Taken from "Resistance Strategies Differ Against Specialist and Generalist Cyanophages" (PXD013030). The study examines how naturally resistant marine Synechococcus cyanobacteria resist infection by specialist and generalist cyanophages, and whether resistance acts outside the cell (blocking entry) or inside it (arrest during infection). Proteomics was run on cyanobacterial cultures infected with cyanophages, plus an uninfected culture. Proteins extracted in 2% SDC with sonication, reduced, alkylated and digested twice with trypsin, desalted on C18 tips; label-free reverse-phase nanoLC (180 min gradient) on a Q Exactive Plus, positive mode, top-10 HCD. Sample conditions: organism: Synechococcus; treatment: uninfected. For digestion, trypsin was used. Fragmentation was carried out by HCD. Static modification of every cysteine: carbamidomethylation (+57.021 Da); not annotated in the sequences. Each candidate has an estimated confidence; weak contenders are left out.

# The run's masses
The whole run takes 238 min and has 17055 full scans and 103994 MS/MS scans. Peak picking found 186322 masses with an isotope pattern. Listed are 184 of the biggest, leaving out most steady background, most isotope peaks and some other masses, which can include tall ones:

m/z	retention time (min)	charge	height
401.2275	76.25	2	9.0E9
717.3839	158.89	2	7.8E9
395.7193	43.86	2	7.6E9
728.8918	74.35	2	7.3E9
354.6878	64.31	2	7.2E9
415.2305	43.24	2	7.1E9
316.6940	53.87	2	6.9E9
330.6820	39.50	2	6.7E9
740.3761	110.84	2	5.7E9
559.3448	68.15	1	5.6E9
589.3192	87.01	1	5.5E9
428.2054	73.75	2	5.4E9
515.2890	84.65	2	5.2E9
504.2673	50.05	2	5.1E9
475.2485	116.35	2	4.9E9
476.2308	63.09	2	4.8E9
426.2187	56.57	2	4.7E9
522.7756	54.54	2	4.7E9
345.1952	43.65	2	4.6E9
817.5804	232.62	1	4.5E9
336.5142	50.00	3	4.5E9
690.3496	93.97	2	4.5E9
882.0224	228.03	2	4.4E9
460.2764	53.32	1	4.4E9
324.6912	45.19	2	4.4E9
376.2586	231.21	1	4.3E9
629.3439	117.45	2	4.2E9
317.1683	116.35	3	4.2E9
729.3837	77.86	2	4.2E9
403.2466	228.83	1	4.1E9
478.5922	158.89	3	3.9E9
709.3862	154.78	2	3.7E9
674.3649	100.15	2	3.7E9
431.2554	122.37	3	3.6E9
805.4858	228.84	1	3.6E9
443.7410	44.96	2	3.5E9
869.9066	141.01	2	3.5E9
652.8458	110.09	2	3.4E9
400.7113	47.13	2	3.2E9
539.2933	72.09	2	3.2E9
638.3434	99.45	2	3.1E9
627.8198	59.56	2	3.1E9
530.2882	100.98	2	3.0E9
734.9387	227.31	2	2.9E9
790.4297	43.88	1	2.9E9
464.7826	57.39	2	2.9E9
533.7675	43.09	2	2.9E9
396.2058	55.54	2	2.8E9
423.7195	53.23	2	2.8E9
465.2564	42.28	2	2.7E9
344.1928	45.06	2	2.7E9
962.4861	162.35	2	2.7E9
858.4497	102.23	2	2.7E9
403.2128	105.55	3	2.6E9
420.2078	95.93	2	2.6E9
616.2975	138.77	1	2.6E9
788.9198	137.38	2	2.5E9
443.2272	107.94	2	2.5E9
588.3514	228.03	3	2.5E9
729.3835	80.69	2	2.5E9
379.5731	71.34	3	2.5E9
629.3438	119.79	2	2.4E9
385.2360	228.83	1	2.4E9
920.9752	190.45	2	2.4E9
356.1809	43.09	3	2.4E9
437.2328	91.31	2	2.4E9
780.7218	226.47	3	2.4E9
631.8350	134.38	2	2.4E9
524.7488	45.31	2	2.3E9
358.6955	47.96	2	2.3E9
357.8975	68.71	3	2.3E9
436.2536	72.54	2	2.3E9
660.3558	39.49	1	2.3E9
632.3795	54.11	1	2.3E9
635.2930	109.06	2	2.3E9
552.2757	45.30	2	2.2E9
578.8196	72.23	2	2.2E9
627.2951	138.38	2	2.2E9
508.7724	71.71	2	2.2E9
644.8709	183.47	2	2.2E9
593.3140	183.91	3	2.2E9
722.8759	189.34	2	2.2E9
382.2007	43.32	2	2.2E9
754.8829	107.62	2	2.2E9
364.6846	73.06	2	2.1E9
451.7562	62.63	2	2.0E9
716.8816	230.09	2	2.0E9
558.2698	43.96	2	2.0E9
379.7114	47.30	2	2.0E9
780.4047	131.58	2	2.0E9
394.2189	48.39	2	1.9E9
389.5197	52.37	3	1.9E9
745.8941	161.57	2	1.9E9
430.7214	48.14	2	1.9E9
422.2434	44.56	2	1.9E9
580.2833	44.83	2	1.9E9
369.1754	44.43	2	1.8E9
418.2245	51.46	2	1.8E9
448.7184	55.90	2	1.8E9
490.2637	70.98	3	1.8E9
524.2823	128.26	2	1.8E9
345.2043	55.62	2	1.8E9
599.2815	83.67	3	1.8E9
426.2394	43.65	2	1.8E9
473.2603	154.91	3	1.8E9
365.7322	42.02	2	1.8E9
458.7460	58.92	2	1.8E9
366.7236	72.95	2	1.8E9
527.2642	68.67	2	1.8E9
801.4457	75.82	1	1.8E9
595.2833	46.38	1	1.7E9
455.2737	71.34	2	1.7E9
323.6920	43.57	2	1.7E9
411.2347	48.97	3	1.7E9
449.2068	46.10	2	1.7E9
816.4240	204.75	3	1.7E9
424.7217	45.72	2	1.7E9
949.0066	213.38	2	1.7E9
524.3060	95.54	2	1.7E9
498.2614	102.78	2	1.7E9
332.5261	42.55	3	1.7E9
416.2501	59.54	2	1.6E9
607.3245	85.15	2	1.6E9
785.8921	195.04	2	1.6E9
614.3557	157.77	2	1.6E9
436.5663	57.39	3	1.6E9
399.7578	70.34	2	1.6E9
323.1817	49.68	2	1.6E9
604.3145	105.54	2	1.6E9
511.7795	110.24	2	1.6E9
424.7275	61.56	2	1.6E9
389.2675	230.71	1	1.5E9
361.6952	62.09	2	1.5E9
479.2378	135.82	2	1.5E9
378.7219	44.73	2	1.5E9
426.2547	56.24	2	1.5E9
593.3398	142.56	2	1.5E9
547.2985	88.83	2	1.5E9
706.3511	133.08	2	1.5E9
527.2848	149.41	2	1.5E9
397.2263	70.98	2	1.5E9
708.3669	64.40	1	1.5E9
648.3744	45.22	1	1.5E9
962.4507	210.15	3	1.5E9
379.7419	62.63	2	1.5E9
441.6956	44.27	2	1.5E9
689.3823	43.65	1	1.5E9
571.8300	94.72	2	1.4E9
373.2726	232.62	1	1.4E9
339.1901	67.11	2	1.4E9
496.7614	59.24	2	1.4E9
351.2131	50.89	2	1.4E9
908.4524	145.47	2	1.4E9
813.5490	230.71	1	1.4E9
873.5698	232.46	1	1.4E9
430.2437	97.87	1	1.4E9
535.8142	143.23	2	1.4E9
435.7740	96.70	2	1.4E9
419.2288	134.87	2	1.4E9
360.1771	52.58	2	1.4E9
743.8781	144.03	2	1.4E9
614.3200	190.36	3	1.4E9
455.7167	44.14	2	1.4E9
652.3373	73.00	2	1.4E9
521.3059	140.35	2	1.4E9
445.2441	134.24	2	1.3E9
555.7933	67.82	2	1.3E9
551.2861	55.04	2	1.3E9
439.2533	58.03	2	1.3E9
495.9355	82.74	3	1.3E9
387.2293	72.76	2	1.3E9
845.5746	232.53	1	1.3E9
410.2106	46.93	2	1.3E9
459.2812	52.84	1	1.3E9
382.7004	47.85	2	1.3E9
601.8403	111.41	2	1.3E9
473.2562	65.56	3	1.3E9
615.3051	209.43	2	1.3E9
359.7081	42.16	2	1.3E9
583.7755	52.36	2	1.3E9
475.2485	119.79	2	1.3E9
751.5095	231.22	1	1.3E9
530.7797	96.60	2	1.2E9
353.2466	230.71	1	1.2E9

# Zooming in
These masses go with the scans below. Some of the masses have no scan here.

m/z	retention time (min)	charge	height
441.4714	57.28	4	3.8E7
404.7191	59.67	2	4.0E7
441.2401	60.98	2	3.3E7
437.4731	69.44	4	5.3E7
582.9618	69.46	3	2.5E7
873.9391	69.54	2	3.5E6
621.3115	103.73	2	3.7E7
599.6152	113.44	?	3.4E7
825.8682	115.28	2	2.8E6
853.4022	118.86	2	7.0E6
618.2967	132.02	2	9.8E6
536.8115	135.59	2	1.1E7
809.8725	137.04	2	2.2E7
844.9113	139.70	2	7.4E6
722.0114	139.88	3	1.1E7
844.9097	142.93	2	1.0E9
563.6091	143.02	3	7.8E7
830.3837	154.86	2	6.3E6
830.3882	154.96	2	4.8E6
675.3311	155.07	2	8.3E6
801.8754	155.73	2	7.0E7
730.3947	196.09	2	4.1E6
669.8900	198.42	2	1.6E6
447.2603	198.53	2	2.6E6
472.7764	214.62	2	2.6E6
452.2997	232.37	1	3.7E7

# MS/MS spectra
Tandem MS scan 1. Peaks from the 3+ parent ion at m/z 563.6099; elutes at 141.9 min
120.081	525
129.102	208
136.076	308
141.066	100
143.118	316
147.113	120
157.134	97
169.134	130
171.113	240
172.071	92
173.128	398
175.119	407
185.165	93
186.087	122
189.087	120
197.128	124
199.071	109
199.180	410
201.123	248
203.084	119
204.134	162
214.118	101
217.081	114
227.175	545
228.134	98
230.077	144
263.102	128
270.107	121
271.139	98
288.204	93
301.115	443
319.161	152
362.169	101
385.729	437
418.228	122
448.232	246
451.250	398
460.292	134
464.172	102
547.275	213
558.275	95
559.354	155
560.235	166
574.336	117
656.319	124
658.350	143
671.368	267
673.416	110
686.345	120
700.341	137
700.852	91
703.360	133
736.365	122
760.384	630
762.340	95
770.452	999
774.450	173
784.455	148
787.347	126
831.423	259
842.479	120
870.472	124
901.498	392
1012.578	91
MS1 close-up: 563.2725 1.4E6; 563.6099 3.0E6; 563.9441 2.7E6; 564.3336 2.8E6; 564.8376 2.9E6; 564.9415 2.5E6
Marked peaks: 147.113 [y1], 204.134 [y2], 319.161 [y3], 418.228 [y4], 547.275 [y5], 703.360 [y7], 760.384 [y8], 831.423 [y9], 203.084 [b2], 560.235 [b5], 129.102 [y1-H2O], 686.345 [y7-NH3]
Interpretation: MAIDEINAAGGVEVDGK [very high, 99%]

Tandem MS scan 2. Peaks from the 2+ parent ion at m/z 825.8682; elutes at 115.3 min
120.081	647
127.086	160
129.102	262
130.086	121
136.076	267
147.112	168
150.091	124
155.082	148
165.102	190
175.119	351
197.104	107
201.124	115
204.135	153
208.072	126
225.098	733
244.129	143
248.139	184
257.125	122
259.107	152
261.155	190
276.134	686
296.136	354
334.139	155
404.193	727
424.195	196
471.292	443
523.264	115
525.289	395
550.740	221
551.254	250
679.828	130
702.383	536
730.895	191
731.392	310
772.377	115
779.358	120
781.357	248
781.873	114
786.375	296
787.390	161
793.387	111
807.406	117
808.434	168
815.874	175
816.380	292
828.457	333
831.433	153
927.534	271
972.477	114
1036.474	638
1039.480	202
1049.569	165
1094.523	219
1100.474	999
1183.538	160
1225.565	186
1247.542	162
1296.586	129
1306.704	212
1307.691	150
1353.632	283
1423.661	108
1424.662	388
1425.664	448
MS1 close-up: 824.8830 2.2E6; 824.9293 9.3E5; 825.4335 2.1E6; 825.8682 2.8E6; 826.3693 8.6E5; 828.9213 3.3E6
Marked peaks: 147.112 [y1], 204.135 [y2], 1100.474 [y10], 550.740 [y10^2], 1247.542 [y11], 276.134 [b2], 404.193 [b3], 129.102 [y1-H2O], 130.086 [y1-NH3], 1036.474 [y10-CH4SO], 1183.538 [y11-CH4SO], 259.107 [b2-NH3], 248.139 [a2], 120.081 [F immonium], 136.076 [Y immonium]
Interpretation: FQQFPGM(+31.99)YPTM(+15.99)AGK [very low, 30%]; FQQFP(+15.99)GM(+31.99)YPTMAGK [very low, 10%]

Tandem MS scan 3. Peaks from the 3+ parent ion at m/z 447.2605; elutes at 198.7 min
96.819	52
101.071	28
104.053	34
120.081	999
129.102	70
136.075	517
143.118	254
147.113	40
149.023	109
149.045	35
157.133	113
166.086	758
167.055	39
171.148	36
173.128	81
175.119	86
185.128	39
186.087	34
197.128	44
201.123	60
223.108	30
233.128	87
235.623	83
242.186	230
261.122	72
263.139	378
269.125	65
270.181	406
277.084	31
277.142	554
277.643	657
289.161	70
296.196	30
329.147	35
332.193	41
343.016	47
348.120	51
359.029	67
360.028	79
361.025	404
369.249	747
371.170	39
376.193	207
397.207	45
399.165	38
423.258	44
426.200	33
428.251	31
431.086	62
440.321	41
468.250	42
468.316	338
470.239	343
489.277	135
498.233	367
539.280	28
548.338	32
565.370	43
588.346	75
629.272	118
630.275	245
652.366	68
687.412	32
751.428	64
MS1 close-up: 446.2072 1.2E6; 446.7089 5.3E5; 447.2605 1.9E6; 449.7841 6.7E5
Marked peaks: 175.119 [y1], 289.161 [y3], 376.193 [y4], 489.277 [y5], 588.346 [y6], 687.412 [y7], 468.250 [b5], 539.280 [b6], 652.366 [b7], 751.428 [b8]
Interpretation: APLADAIVVLSGGR picked at isotope +1 [moderate, 80%]

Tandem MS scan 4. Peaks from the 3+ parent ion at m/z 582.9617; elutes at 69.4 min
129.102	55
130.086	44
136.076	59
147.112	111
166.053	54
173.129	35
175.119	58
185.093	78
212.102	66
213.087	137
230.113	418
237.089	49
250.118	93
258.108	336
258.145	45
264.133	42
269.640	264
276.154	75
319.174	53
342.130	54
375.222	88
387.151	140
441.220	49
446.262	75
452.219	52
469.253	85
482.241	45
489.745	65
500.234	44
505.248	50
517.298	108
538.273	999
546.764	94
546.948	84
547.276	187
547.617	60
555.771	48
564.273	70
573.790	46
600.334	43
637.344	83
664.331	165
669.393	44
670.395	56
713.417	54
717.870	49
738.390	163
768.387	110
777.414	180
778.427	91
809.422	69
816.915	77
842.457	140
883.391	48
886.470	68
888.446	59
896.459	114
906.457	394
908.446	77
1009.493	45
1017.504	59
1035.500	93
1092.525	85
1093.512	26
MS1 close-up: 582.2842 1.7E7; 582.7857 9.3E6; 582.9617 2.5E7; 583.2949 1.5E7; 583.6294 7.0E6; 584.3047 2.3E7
Marked peaks: 175.119 [y1], 441.220 [y3], 538.273 [y4], 269.640 [y4^2], 637.344 [y5], 319.174 [y5^2], 738.390 [y6], 809.422 [y7], 896.459 [y8], 717.870 [y13^2], 768.387 [y14^2], 816.915 [y15^2], 212.102 [b2], 469.253 [b4], 1009.493 [b10], 505.248 [b10^2], 555.771 [b11^2], 1092.525 [b11-H2O], 1093.512 [b11-NH3], 546.764 [b11-H2O^2]
Interpretation: NPTRPGPMSATVPHER [very high, 99%]

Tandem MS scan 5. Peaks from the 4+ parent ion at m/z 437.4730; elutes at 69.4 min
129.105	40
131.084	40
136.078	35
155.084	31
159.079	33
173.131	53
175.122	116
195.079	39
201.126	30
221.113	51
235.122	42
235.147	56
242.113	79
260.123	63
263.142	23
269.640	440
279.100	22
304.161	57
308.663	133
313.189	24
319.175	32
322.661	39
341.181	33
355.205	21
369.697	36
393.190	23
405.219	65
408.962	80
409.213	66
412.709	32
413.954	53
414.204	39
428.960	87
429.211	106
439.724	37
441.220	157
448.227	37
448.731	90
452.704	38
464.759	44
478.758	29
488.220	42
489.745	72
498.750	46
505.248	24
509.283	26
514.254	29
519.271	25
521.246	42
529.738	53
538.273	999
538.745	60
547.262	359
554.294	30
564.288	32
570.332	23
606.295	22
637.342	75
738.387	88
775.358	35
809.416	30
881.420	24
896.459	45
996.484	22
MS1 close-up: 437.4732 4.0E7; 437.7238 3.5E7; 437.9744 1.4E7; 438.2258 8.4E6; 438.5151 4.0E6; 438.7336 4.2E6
The same neutral mass as scan 4, in a different charge state and at about the same time. Shared peaks include that scan's y3, y4, y4^2, y5, y5^2, y6, y7 and y8.
Marked peaks: 175.122 [y1], 304.161 [y2], 441.220 [y3], 221.113 [y3^2], 538.273 [y4], 269.640 [y4^2], 637.342 [y5], 319.175 [y5^2], 738.387 [y6], 369.697 [y6^2], 809.416 [y7], 405.219 [y7^2], 896.459 [y8], 448.731 [y8^2], 514.254 [y9^2], 408.962 [y15^4], 505.248 [b10^2], 521.246 [y4-NH3], 439.724 [y8-H2O^2], 195.079 [b2-NH3], 606.295 [b6-NH3], 547.262 [b11-NH3^2], 242.113 [int(SAT-H2O)], 260.123 [int(SAT)], 488.220 [int(PMSAT)], 509.283 [int(PTRPG)], 409.213 [y15^4+i]
Interpretation: NPTRPGPMSATVPHER [very high, 99%]

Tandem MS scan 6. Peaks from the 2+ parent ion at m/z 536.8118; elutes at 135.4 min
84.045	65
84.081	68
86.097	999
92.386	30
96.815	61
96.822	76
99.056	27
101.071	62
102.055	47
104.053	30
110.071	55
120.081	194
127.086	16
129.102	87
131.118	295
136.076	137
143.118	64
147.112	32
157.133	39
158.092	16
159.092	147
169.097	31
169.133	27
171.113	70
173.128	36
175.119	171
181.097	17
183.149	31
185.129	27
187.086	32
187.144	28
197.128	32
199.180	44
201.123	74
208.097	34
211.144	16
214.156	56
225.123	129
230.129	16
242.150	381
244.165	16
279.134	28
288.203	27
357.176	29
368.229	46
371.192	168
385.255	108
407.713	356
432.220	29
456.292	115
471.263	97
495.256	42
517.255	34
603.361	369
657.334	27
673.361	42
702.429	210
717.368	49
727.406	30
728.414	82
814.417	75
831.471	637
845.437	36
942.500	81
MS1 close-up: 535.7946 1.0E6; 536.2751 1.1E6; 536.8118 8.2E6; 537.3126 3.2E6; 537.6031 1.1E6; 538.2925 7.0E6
Marked peaks: 175.119 [y1], 288.203 [y2], 385.255 [y3], 456.292 [y4], 603.361 [y5], 702.429 [y6], 831.471 [y7], 242.150 [b2], 371.192 [b3], 158.092 [y1-NH3], 368.229 [y3-NH3], 942.500 [y8-NH3], 471.263 [y8-H2O^2], 225.123 [b2-NH3], 214.156 [a2], 169.097 [int(AP)], 183.149 [int(PL-CO)], 211.144 [int(PL)], 357.176 [int(QEV)], 84.045 [E-H2O immonium], 86.097 [L/I immonium], 101.071 [Q immonium], 102.055 [E immonium], 120.081 [F immonium]
Interpretation: LQEVFAPLR [very high, 99%]

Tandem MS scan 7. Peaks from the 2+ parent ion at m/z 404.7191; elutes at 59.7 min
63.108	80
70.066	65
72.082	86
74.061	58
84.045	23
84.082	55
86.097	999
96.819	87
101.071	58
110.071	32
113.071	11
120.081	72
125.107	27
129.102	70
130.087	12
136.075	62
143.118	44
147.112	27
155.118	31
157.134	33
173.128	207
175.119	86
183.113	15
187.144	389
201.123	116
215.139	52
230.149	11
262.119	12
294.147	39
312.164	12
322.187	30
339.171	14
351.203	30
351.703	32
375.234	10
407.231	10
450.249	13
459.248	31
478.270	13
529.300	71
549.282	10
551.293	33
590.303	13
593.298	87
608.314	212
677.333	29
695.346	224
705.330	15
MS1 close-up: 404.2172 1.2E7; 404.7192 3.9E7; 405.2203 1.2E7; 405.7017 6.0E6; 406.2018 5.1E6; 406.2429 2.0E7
Marked peaks: 175.119 [y1], 322.187 [y2], 450.249 [y3], 551.293 [y4], 608.314 [y5], 695.346 [y6], 201.123 [b2], 590.303 [y5-H2O], 677.333 [y6-H2O], 339.171 [y6-H2O^2], 183.113 [b2-H2O], 173.128 [a2], 230.149 [a3], 74.061 [T immonium], 84.045 [Q-NH3 immonium], 86.097 [L/I immonium], 101.071 [Q immonium], 120.081 [F immonium]
Interpretation: LSGTQFR [very high, 99%]

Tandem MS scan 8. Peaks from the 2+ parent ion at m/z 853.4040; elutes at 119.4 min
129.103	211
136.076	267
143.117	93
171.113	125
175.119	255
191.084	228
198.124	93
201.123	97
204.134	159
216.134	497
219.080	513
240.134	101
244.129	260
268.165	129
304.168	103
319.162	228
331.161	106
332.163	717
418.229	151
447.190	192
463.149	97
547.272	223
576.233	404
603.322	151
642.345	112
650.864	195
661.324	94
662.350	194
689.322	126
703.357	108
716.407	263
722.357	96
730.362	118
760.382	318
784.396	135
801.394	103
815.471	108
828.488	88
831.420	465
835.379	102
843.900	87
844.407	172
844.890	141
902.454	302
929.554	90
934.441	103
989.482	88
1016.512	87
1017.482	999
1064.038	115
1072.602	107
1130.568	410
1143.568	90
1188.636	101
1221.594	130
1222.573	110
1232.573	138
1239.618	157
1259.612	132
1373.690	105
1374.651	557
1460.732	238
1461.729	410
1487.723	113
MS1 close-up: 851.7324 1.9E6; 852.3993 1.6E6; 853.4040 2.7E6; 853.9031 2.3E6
Relative to scan 1, the neutral mass is about 16.99 Da heavier. Recurring here: that scan's y2, y3, y4, y5, y7, y8 and y9.
Marked peaks: 204.134 [y2], 319.162 [y3], 418.229 [y4], 547.272 [y5], 703.357 [y7], 760.382 [y8], 831.420 [y9], 902.454 [y10], 1017.482 [y11], 1130.568 [y12], 1259.612 [y13], 1487.723 [y15], 219.080 [b2], 332.163 [b3], 447.190 [b4], 576.233 [b5], 689.322 [b6], 129.103 [y1-H2O], 268.165 [b3-CH4SO], 191.084 [a2], 304.168 [a3], 661.324 [a6], 844.890 [precursor-NH3^2]
Interpretation: M(+15.99)AIDEIN(+0.98)AAGGVEVDGK [very high, 99%]

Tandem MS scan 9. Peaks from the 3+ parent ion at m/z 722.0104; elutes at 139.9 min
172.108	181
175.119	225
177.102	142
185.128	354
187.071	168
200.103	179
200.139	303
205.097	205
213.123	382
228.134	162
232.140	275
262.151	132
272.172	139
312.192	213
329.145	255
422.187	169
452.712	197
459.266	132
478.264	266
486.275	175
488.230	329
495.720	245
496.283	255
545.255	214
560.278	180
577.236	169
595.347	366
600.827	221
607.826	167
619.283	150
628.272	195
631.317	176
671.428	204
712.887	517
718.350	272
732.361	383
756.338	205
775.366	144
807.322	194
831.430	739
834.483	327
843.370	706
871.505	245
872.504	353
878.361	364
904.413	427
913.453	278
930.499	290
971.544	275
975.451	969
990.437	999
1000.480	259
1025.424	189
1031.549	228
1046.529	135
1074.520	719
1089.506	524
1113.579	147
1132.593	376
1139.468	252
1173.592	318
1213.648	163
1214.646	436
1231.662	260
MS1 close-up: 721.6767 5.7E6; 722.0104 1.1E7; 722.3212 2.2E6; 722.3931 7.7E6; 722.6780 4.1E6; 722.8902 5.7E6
Marked peaks: -
Interpretation: unknown

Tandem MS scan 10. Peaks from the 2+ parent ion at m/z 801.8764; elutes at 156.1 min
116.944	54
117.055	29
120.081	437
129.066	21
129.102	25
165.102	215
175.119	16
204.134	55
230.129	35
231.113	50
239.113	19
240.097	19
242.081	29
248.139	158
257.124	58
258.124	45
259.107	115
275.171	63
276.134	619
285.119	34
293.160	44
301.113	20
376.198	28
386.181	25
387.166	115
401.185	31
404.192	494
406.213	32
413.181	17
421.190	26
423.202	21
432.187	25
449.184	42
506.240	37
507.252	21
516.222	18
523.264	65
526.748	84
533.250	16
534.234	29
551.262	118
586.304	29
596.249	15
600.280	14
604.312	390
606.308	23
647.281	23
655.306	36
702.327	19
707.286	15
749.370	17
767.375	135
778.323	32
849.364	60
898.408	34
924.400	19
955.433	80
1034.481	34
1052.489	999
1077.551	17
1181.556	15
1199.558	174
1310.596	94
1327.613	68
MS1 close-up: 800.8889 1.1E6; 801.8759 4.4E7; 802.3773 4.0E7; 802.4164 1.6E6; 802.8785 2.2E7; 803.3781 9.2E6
Marked peaks: 204.134 [y2], 275.171 [y3], 406.213 [y4], 604.312 [y6], 767.375 [y7], 898.408 [y8], 955.433 [y9], 1052.489 [y10], 526.748 [y10^2], 1199.558 [y11], 600.280 [y11^2], 1327.613 [y12], 276.134 [b2], 404.192 [b3], 551.262 [b4], 129.102 [y1-H2O], 586.304 [y6-H2O], 749.370 [y7-H2O], 1034.481 [y10-H2O], 1181.556 [y11-H2O], 655.306 [y12-H2O^2], 258.124 [b2-H2O], 259.107 [b2-NH3], 386.181 [b3-H2O], 387.166 [b3-NH3], 533.250 [b4-H2O], 534.234 [b4-NH3], 248.139 [a2], 376.198 [a3], 523.264 [a4], 129.066 [int(AG)], 257.124 [int(QQ)], 401.185 [int(PTMA)], 449.184 [int(PGMY)], 647.281 [int(PGMYPT)], 120.081 [F immonium]
Interpretation: FQQFPGMYPTMAGK [very high, 99%]

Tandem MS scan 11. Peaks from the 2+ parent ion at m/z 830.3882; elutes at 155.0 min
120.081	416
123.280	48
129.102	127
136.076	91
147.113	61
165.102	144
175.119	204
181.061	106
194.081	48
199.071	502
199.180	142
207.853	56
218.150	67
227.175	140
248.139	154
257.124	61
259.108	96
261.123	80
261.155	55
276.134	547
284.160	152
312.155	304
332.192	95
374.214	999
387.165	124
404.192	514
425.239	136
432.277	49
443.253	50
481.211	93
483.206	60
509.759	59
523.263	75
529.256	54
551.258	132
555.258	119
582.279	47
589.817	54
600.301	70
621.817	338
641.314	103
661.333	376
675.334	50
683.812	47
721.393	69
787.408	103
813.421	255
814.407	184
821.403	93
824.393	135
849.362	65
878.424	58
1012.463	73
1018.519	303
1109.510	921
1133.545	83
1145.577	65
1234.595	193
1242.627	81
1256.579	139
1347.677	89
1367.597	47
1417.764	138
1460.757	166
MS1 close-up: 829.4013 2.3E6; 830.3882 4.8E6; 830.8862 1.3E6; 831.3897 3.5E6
Marked peaks: -
Interpretation: unidentified

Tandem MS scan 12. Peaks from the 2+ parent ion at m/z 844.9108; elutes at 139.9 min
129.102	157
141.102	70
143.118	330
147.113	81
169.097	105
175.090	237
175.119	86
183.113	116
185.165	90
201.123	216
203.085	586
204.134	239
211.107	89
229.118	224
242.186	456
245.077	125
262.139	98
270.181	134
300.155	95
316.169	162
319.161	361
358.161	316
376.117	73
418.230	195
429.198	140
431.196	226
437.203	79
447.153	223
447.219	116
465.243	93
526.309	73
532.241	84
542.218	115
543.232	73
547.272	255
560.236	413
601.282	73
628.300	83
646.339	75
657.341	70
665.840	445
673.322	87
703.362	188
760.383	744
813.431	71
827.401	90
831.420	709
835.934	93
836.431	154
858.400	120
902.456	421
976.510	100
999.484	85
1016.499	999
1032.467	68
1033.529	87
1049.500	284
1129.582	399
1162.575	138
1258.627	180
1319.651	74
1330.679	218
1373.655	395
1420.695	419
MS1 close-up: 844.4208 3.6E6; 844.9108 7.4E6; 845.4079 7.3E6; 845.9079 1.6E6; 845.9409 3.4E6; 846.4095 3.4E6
Same neutral mass as scan 1, at another charge, but 2 min earlier. Recurring here: that scan's y1, y2, y3, y4, y5, y7, y8 and y9.
Marked peaks: 147.113 [y1], 204.134 [y2], 319.161 [y3], 418.230 [y4], 547.272 [y5], 646.339 [y6], 703.362 [y7], 760.383 [y8], 831.420 [y9], 902.456 [y10], 1016.499 [y11], 1129.582 [y12], 1258.627 [y13], 1373.655 [y14], 203.085 [b2], 316.169 [b3], 431.196 [b4], 560.236 [b5], 673.322 [b6], 858.400 [b8], 129.102 [y1-H2O], 175.090 [a2], 532.241 [a5], 245.077 [int(DE)], 300.155 [int(AID)], 429.198 [int(AIDE)]
Interpretation: MAIDEINAAGGVEVDGK [very high, 99%]
Probable co-eluting peptide: EVEPALGNGNFLGQKD (2+, m/z 844.42): 229.118 [b2], 262.139 [y2], 358.161 [b3], 447.219 [y4], 1049.500 [y10], 1330.679 [y13]

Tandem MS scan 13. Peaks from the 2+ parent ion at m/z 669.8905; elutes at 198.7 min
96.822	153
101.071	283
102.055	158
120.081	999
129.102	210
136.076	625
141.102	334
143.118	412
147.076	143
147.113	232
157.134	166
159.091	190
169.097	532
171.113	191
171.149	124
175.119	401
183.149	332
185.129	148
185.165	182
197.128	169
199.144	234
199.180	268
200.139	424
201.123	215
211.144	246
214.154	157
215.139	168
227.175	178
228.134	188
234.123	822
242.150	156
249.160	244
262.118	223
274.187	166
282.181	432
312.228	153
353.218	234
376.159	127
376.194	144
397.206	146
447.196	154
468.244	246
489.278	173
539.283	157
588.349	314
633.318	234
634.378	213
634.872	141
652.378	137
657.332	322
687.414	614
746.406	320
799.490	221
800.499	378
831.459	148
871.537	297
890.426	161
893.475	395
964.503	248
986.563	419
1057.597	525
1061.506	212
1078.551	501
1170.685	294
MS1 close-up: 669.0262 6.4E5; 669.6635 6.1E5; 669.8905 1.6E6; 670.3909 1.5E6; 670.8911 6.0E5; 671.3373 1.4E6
Marked peaks: 175.119 [y1], 376.194 [y4], 489.278 [y5], 588.349 [y6], 687.414 [y7], 800.499 [y8], 871.537 [y9], 986.563 [y10], 1057.597 [y11], 1170.685 [y12], 634.378 [y13^2], 169.097 [b2], 282.181 [b3], 353.218 [b4], 468.244 [b5], 539.283 [b6], 141.102 [a2], 312.228 [int(IVV)], 397.206 [int(PLAD)]
Interpretation: APLADAIVVLSGGR [very high, 99%]

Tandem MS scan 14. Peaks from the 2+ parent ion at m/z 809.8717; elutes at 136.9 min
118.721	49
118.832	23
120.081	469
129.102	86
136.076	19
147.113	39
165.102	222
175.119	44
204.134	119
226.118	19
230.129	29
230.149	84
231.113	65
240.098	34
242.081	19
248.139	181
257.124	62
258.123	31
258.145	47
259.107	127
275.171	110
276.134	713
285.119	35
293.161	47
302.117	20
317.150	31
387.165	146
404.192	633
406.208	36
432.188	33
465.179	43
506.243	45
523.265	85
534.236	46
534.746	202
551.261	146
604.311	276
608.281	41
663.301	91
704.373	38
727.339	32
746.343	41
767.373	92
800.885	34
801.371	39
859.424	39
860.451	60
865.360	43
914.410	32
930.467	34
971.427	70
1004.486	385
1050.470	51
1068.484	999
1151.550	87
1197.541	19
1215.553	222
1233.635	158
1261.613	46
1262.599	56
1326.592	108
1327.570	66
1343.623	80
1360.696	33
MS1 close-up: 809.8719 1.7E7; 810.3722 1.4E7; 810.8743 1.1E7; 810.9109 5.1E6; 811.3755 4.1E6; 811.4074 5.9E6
Relative to scan 10, the neutral mass is about 15.99 Da heavier. Shared peaks include scan 10's b2, b3, b4, y2, y3, y4, y6 and y7. Shifted by that mass, divided by the ion's charge: scan 10's y8 to 914.410, y9 to 971.427, y10 to 1068.484, y10^2 to 534.746, y11 to 1215.553.
Marked peaks: 147.113 [y1], 204.134 [y2], 275.171 [y3], 406.208 [y4], 604.311 [y6], 767.373 [y7], 914.410 [y8], 971.427 [y9], 1068.484 [y10], 534.746 [y10^2], 1215.553 [y11], 608.281 [y11^2], 276.134 [b2], 404.192 [b3], 551.261 [b4], 129.102 [y1-H2O], 258.145 [y3-NH3], 1004.486 [y10-CH4SO], 1050.470 [y10-H2O], 1151.550 [y11-CH4SO], 1197.541 [y11-H2O], 1326.592 [y12-NH3], 663.301 [y12-H2O^2], 727.339 [y13-H2O^2], 258.123 [b2-H2O], 259.107 [b2-NH3], 387.165 [b3-NH3], 534.236 [b4-NH3], 248.139 [a2], 523.265 [a4], 257.124 [int(QQ)], 302.117 [int(PGM(+15.99))], 465.179 [int(PGM(+15.99)Y)], 120.081 [F immonium], 136.076 [Y immonium]
Interpretation: FQQFPGM(+15.99)YPTMAGK [very high, 99%]

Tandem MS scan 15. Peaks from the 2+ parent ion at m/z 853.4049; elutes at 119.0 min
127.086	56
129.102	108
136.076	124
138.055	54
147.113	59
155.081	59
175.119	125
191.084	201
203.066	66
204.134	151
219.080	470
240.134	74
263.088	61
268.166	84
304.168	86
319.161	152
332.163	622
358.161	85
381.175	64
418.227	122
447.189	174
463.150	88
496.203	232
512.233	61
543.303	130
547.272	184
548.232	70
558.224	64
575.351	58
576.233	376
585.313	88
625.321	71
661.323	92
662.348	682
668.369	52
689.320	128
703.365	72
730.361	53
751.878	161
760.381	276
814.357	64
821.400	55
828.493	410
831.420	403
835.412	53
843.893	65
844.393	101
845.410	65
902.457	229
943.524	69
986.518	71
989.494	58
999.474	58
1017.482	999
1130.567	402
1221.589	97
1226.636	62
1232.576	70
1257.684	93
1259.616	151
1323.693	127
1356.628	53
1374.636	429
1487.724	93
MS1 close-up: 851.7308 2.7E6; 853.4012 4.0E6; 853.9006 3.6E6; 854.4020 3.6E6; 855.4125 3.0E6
The same precursor as scan 8 and at about the same time. Recurring here: that scan's y7, y8, y9, y10, y11, y12, y13 and y15.
Marked peaks: 147.113 [y1], 204.134 [y2], 319.161 [y3], 418.227 [y4], 547.272 [y5], 703.365 [y7], 760.381 [y8], 831.420 [y9], 902.457 [y10], 1017.482 [y11], 1130.567 [y12], 1259.616 [y13], 1374.636 [y14], 1487.724 [y15], 219.080 [b2], 332.163 [b3], 447.189 [b4], 576.233 [b5], 689.320 [b6], 129.102 [y1-H2O], 999.474 [y11-H2O], 1356.628 [y14-H2O], 155.081 [b2-CH4SO], 268.166 [b3-CH4SO], 512.233 [b5-CH4SO], 558.224 [b5-H2O], 625.321 [b6-CH4SO], 191.084 [a2], 304.168 [a3], 661.323 [a6], 821.400 [precursor-CH4SO^2], 844.393 [precursor-H2O^2], 358.161 [int(IDE)]
Interpretation: M(+15.99)AIDEIN(+0.98)AAGGVEVDGK [very high, 99%]

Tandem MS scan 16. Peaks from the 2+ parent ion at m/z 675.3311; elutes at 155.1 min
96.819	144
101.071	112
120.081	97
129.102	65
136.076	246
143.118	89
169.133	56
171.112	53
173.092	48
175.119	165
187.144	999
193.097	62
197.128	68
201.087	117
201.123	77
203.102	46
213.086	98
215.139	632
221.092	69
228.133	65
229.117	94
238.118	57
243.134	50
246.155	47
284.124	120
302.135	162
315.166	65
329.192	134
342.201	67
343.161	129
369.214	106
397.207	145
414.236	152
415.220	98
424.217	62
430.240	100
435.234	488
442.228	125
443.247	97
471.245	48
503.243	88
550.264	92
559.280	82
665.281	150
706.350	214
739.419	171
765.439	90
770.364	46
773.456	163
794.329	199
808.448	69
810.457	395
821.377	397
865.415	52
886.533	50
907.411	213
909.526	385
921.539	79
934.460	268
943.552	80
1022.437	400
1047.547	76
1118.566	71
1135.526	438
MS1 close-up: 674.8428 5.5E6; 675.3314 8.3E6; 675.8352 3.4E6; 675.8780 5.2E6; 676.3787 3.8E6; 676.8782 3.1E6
Marked peaks: 175.119 [y1], 435.234 [y3], 550.264 [y4], 665.281 [y5], 794.329 [y6], 907.411 [y7], 1022.437 [y8], 1135.526 [y9], 215.139 [b2], 443.247 [b4], 197.128 [b2-H2O], 187.144 [a2], 201.123 [int(LD-CO)], 213.086 [int(DP)], 229.117 [int(LD)], 243.134 [int(LE)], 342.201 [int(LLD)], 471.245 [int(LDLE)], 136.076 [Y immonium]
Interpretation: TLLDLEDDPYR [very high, 99%]
Probable co-eluting peptide: ETALLDFETPGR (2+, m/z 674.84): 302.135 [b3], 329.192 [y3], 415.220 [b4], 430.240 [y4], 559.280 [y5], 706.350 [y6], 821.377 [y7], 934.460 [y8], 1047.547 [y9]

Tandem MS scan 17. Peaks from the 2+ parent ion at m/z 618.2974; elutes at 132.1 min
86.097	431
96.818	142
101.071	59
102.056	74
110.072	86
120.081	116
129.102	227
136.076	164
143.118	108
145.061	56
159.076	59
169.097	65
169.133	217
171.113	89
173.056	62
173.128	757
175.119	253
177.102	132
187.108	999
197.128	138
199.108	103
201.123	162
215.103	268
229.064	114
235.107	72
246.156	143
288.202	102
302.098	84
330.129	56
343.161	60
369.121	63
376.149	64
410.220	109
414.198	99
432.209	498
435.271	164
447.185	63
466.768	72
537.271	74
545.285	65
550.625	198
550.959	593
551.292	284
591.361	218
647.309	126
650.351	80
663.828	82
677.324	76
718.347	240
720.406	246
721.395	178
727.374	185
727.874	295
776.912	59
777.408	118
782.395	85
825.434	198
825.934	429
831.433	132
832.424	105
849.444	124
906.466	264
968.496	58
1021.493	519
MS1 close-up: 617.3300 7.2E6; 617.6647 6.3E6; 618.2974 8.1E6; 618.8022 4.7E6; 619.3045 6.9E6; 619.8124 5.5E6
Marked peaks: 175.119 [y1], 288.202 [y2], 435.271 [y3], 591.361 [y5], 720.406 [y6], 849.444 [y7], 906.466 [y8], 1021.493 [y9], 215.103 [b2], 330.129 [b3], 831.433 [y7-H2O], 832.424 [y7-NH3], 187.108 [a2], 302.098 [int(DGE)], 86.097 [L/I immonium], 102.056 [E immonium], 120.081 [F immonium]
Interpretation: DVDGEEGVFLR [very high, 99%]

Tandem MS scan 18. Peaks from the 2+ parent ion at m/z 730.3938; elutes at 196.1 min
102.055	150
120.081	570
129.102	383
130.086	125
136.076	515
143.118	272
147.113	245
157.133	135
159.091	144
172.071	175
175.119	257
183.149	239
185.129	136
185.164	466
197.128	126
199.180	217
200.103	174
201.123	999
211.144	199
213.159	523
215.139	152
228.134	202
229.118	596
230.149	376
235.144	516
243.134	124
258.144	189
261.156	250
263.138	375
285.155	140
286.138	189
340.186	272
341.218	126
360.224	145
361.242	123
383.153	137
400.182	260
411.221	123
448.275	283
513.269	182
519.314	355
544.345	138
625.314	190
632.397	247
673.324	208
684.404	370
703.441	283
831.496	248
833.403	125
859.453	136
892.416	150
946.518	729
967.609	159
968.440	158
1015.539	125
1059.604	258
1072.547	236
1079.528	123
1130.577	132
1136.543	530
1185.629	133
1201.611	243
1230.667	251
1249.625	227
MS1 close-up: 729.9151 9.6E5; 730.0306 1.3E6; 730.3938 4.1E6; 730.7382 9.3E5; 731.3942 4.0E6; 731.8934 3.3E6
Marked peaks: 147.113 [y1], 361.242 [y3], 448.275 [y4], 519.314 [y5], 632.397 [y6], 831.496 [y8], 946.518 [y9], 1059.604 [y10], 1230.667 [y12], 229.118 [b2], 286.138 [b3], 400.182 [b4], 513.269 [b5], 129.102 [y1-H2O], 130.086 [y1-NH3], 383.153 [b4-NH3], 201.123 [a2], 258.144 [a3], 285.155 [int(LGN)]
Interpretation: DLGNLDQALASTLK picked at isotope +1 [very high, 99%]

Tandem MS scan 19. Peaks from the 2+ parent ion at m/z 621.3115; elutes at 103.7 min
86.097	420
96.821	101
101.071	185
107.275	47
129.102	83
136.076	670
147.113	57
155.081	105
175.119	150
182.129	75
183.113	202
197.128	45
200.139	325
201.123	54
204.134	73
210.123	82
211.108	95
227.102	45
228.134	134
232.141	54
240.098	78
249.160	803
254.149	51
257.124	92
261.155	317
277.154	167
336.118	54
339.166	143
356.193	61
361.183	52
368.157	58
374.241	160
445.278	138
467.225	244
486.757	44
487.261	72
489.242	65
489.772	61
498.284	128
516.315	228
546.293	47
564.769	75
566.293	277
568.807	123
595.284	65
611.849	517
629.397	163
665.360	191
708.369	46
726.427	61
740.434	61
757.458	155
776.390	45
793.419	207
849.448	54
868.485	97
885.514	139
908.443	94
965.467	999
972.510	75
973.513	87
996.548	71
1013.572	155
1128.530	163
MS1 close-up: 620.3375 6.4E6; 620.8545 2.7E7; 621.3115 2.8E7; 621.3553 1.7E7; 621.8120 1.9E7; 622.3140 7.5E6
Marked peaks: 175.119 [y1], 467.225 [y3], 566.293 [y4], 665.360 [y5], 793.419 [y6], 908.443 [y7], 965.467 [y8], 1128.530 [y9], 564.769 [y9^2], 277.154 [b2], 776.390 [y6-NH3], 249.160 [a2], 336.118 [int(YGD)], 86.097 [L/I immonium], 101.071 [Q immonium], 136.076 [Y immonium]
Interpretation: LYGDQVVYER [very high, 99%]
Probable co-eluting peptide: QVQQQLAALGGK (2+, m/z 620.85): 147.113 [y1], 204.134 [y2], 228.134 [b2], 261.155 [y3], 356.193 [b3], 374.241 [y4], 445.278 [y5], 516.315 [y6], 629.397 [y7], 757.458 [y8], 885.514 [y9], 1013.572 [y10]

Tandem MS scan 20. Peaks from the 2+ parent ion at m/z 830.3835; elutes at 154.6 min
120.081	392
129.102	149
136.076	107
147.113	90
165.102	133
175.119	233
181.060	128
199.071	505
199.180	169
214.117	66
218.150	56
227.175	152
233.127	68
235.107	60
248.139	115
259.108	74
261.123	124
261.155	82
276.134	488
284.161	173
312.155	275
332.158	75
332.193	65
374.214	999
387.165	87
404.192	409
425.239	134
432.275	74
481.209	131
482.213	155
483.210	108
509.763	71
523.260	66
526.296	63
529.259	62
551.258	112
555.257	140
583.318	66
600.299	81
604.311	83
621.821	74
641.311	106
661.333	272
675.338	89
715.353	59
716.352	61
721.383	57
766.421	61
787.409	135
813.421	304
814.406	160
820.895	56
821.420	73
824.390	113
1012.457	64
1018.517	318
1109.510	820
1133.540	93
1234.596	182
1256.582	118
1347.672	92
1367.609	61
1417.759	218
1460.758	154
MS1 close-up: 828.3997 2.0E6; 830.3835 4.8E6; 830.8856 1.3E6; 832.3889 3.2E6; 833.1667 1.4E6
Marked peaks: -
Interpretation: none found

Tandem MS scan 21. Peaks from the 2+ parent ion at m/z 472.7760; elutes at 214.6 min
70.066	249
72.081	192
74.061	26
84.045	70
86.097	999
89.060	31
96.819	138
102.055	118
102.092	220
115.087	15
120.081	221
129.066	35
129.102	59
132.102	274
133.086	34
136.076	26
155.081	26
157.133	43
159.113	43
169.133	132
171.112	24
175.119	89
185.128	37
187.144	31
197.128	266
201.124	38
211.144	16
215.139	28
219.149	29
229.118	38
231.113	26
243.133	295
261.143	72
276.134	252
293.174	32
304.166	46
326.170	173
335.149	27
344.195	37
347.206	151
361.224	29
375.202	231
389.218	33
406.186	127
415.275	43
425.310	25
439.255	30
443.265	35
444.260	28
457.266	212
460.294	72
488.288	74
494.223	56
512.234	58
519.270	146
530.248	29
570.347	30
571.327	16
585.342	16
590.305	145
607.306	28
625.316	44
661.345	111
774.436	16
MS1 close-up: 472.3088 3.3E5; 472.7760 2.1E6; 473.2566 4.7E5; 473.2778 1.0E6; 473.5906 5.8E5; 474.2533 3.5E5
Marked peaks: 132.102 [y1], 261.143 [y2], 457.266 [y4], 570.347 [y5], 129.066 [b2], 276.134 [b3], 375.202 [b4], 488.288 [b5], 585.342 [b6], 243.133 [y2-H2O], 439.255 [y4-H2O], 347.206 [a4], 460.294 [a5], 169.133 [int(PV-CO)], 197.128 [int(PV)], 201.124 [int(VE-CO)], 211.144 [int(IP)], 229.118 [int(VE)], 304.166 [int(GFV)], 326.170 [int(PVE)], 70.066 [P immonium], 72.081 [V immonium], 84.045 [E-H2O immonium], 86.097 [L/I immonium], 102.055 [E immonium], 120.081 [F immonium]
Interpretation: AGFVIPVEI [very high, 99%]

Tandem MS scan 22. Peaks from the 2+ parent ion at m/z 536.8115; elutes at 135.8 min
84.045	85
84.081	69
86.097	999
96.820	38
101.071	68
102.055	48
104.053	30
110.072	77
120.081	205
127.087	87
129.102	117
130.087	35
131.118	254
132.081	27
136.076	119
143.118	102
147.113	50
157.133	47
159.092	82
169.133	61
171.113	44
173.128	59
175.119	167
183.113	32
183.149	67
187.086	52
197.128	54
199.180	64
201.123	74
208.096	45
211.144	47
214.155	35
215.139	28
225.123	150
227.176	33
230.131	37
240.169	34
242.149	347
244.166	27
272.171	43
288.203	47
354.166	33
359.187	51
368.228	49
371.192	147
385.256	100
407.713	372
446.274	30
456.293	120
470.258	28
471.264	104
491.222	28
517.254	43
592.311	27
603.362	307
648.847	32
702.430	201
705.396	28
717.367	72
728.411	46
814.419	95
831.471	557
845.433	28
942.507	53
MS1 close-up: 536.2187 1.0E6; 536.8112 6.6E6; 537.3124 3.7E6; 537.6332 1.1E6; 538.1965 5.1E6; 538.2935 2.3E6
Same precursor as scan 6 and at about the same time. The peaks in common include that scan's b3, y1, y2, y3, y4, y5, y6 and y7.
Marked peaks: 175.119 [y1], 288.203 [y2], 385.256 [y3], 456.293 [y4], 603.362 [y5], 702.430 [y6], 831.471 [y7], 242.149 [b2], 371.192 [b3], 470.258 [b4], 368.228 [y3-NH3], 942.507 [y8-NH3], 471.264 [y8-H2O^2], 225.123 [b2-NH3], 354.166 [b3-NH3], 214.155 [a2], 183.149 [int(PL-CO)], 211.144 [int(PL)], 84.045 [E-H2O immonium], 86.097 [L/I immonium], 101.071 [Q immonium], 102.055 [E immonium], 120.081 [F immonium]
Interpretation: LQEVFAPLR [very high, 99%]

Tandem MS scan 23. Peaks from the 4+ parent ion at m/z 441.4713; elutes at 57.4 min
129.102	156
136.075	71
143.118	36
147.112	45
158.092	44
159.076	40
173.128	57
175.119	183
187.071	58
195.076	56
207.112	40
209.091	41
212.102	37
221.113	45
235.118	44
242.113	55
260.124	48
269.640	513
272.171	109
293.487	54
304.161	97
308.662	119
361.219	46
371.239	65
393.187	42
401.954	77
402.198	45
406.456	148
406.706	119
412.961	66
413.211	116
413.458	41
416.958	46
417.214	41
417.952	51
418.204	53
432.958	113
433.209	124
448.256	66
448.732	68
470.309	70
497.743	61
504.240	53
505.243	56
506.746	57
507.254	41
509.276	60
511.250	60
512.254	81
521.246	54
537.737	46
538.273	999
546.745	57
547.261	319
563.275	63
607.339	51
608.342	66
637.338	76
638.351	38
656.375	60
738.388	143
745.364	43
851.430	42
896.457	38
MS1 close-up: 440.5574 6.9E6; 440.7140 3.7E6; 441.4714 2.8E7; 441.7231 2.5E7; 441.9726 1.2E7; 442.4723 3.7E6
Relative to scan 4, this peptide measures about 15.99 Da heavier. Recurring here: that scan's b2, y1, y4, y4^2, y5, y6 and y8.
Marked peaks: 175.119 [y1], 304.161 [y2], 221.113 [y3^2], 538.273 [y4], 269.640 [y4^2], 637.338 [y5], 738.388 [y6], 896.457 [y8], 448.732 [y8^2], 412.961 [y15^4], 212.102 [b2], 158.092 [y1-NH3], 521.246 [y4-NH3], 195.076 [b2-NH3], 504.240 [b10-H2O^2], 159.076 [int(SA)], 235.118 [int(PH)], 242.113 [int(SAT-H2O)], 260.124 [int(SAT)], 413.211 [y15^4+i]
Interpretation: NPTRPGPM(+15.99)SATVPHER [very high, 99%]

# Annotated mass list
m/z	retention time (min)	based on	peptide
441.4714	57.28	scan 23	NPTRPGPM(+15.99)SATVPHER
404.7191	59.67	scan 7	LSGTQFR
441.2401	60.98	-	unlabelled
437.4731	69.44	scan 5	NPTRPGPMSATVPHER
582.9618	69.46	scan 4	NPTRPGPMSATVPHER
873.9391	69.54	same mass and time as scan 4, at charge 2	NPTRPGPMSATVPHER
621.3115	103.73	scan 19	LYGDQVVYER
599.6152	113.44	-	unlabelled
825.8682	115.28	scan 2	FQQFPGM(+31.99)YPTM(+15.99)AGK (only a guess)
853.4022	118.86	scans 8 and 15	M(+15.99)AIDEIN(+0.98)AAGGVEVDGK
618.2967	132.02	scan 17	DVDGEEGVFLR
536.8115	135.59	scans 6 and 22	LQEVFAPLR
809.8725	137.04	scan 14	FQQFPGM(+15.99)YPTMAGK
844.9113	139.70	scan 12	MAIDEINAAGGVEVDGK
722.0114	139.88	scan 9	unlabelled
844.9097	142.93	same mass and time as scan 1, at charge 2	MAIDEINAAGGVEVDGK
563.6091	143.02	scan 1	MAIDEINAAGGVEVDGK
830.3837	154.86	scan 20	unlabelled
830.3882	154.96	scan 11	unlabelled
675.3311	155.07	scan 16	TLLDLEDDPYR
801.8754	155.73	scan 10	FQQFPGMYPTMAGK
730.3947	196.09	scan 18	DLGNLDQALASTLK picked at isotope +1
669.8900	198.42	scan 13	APLADAIVVLSGGR
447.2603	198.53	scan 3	APLADAIVVLSGGR picked at isotope +1 (uncertain)
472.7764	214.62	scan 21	AGFVIPVEI
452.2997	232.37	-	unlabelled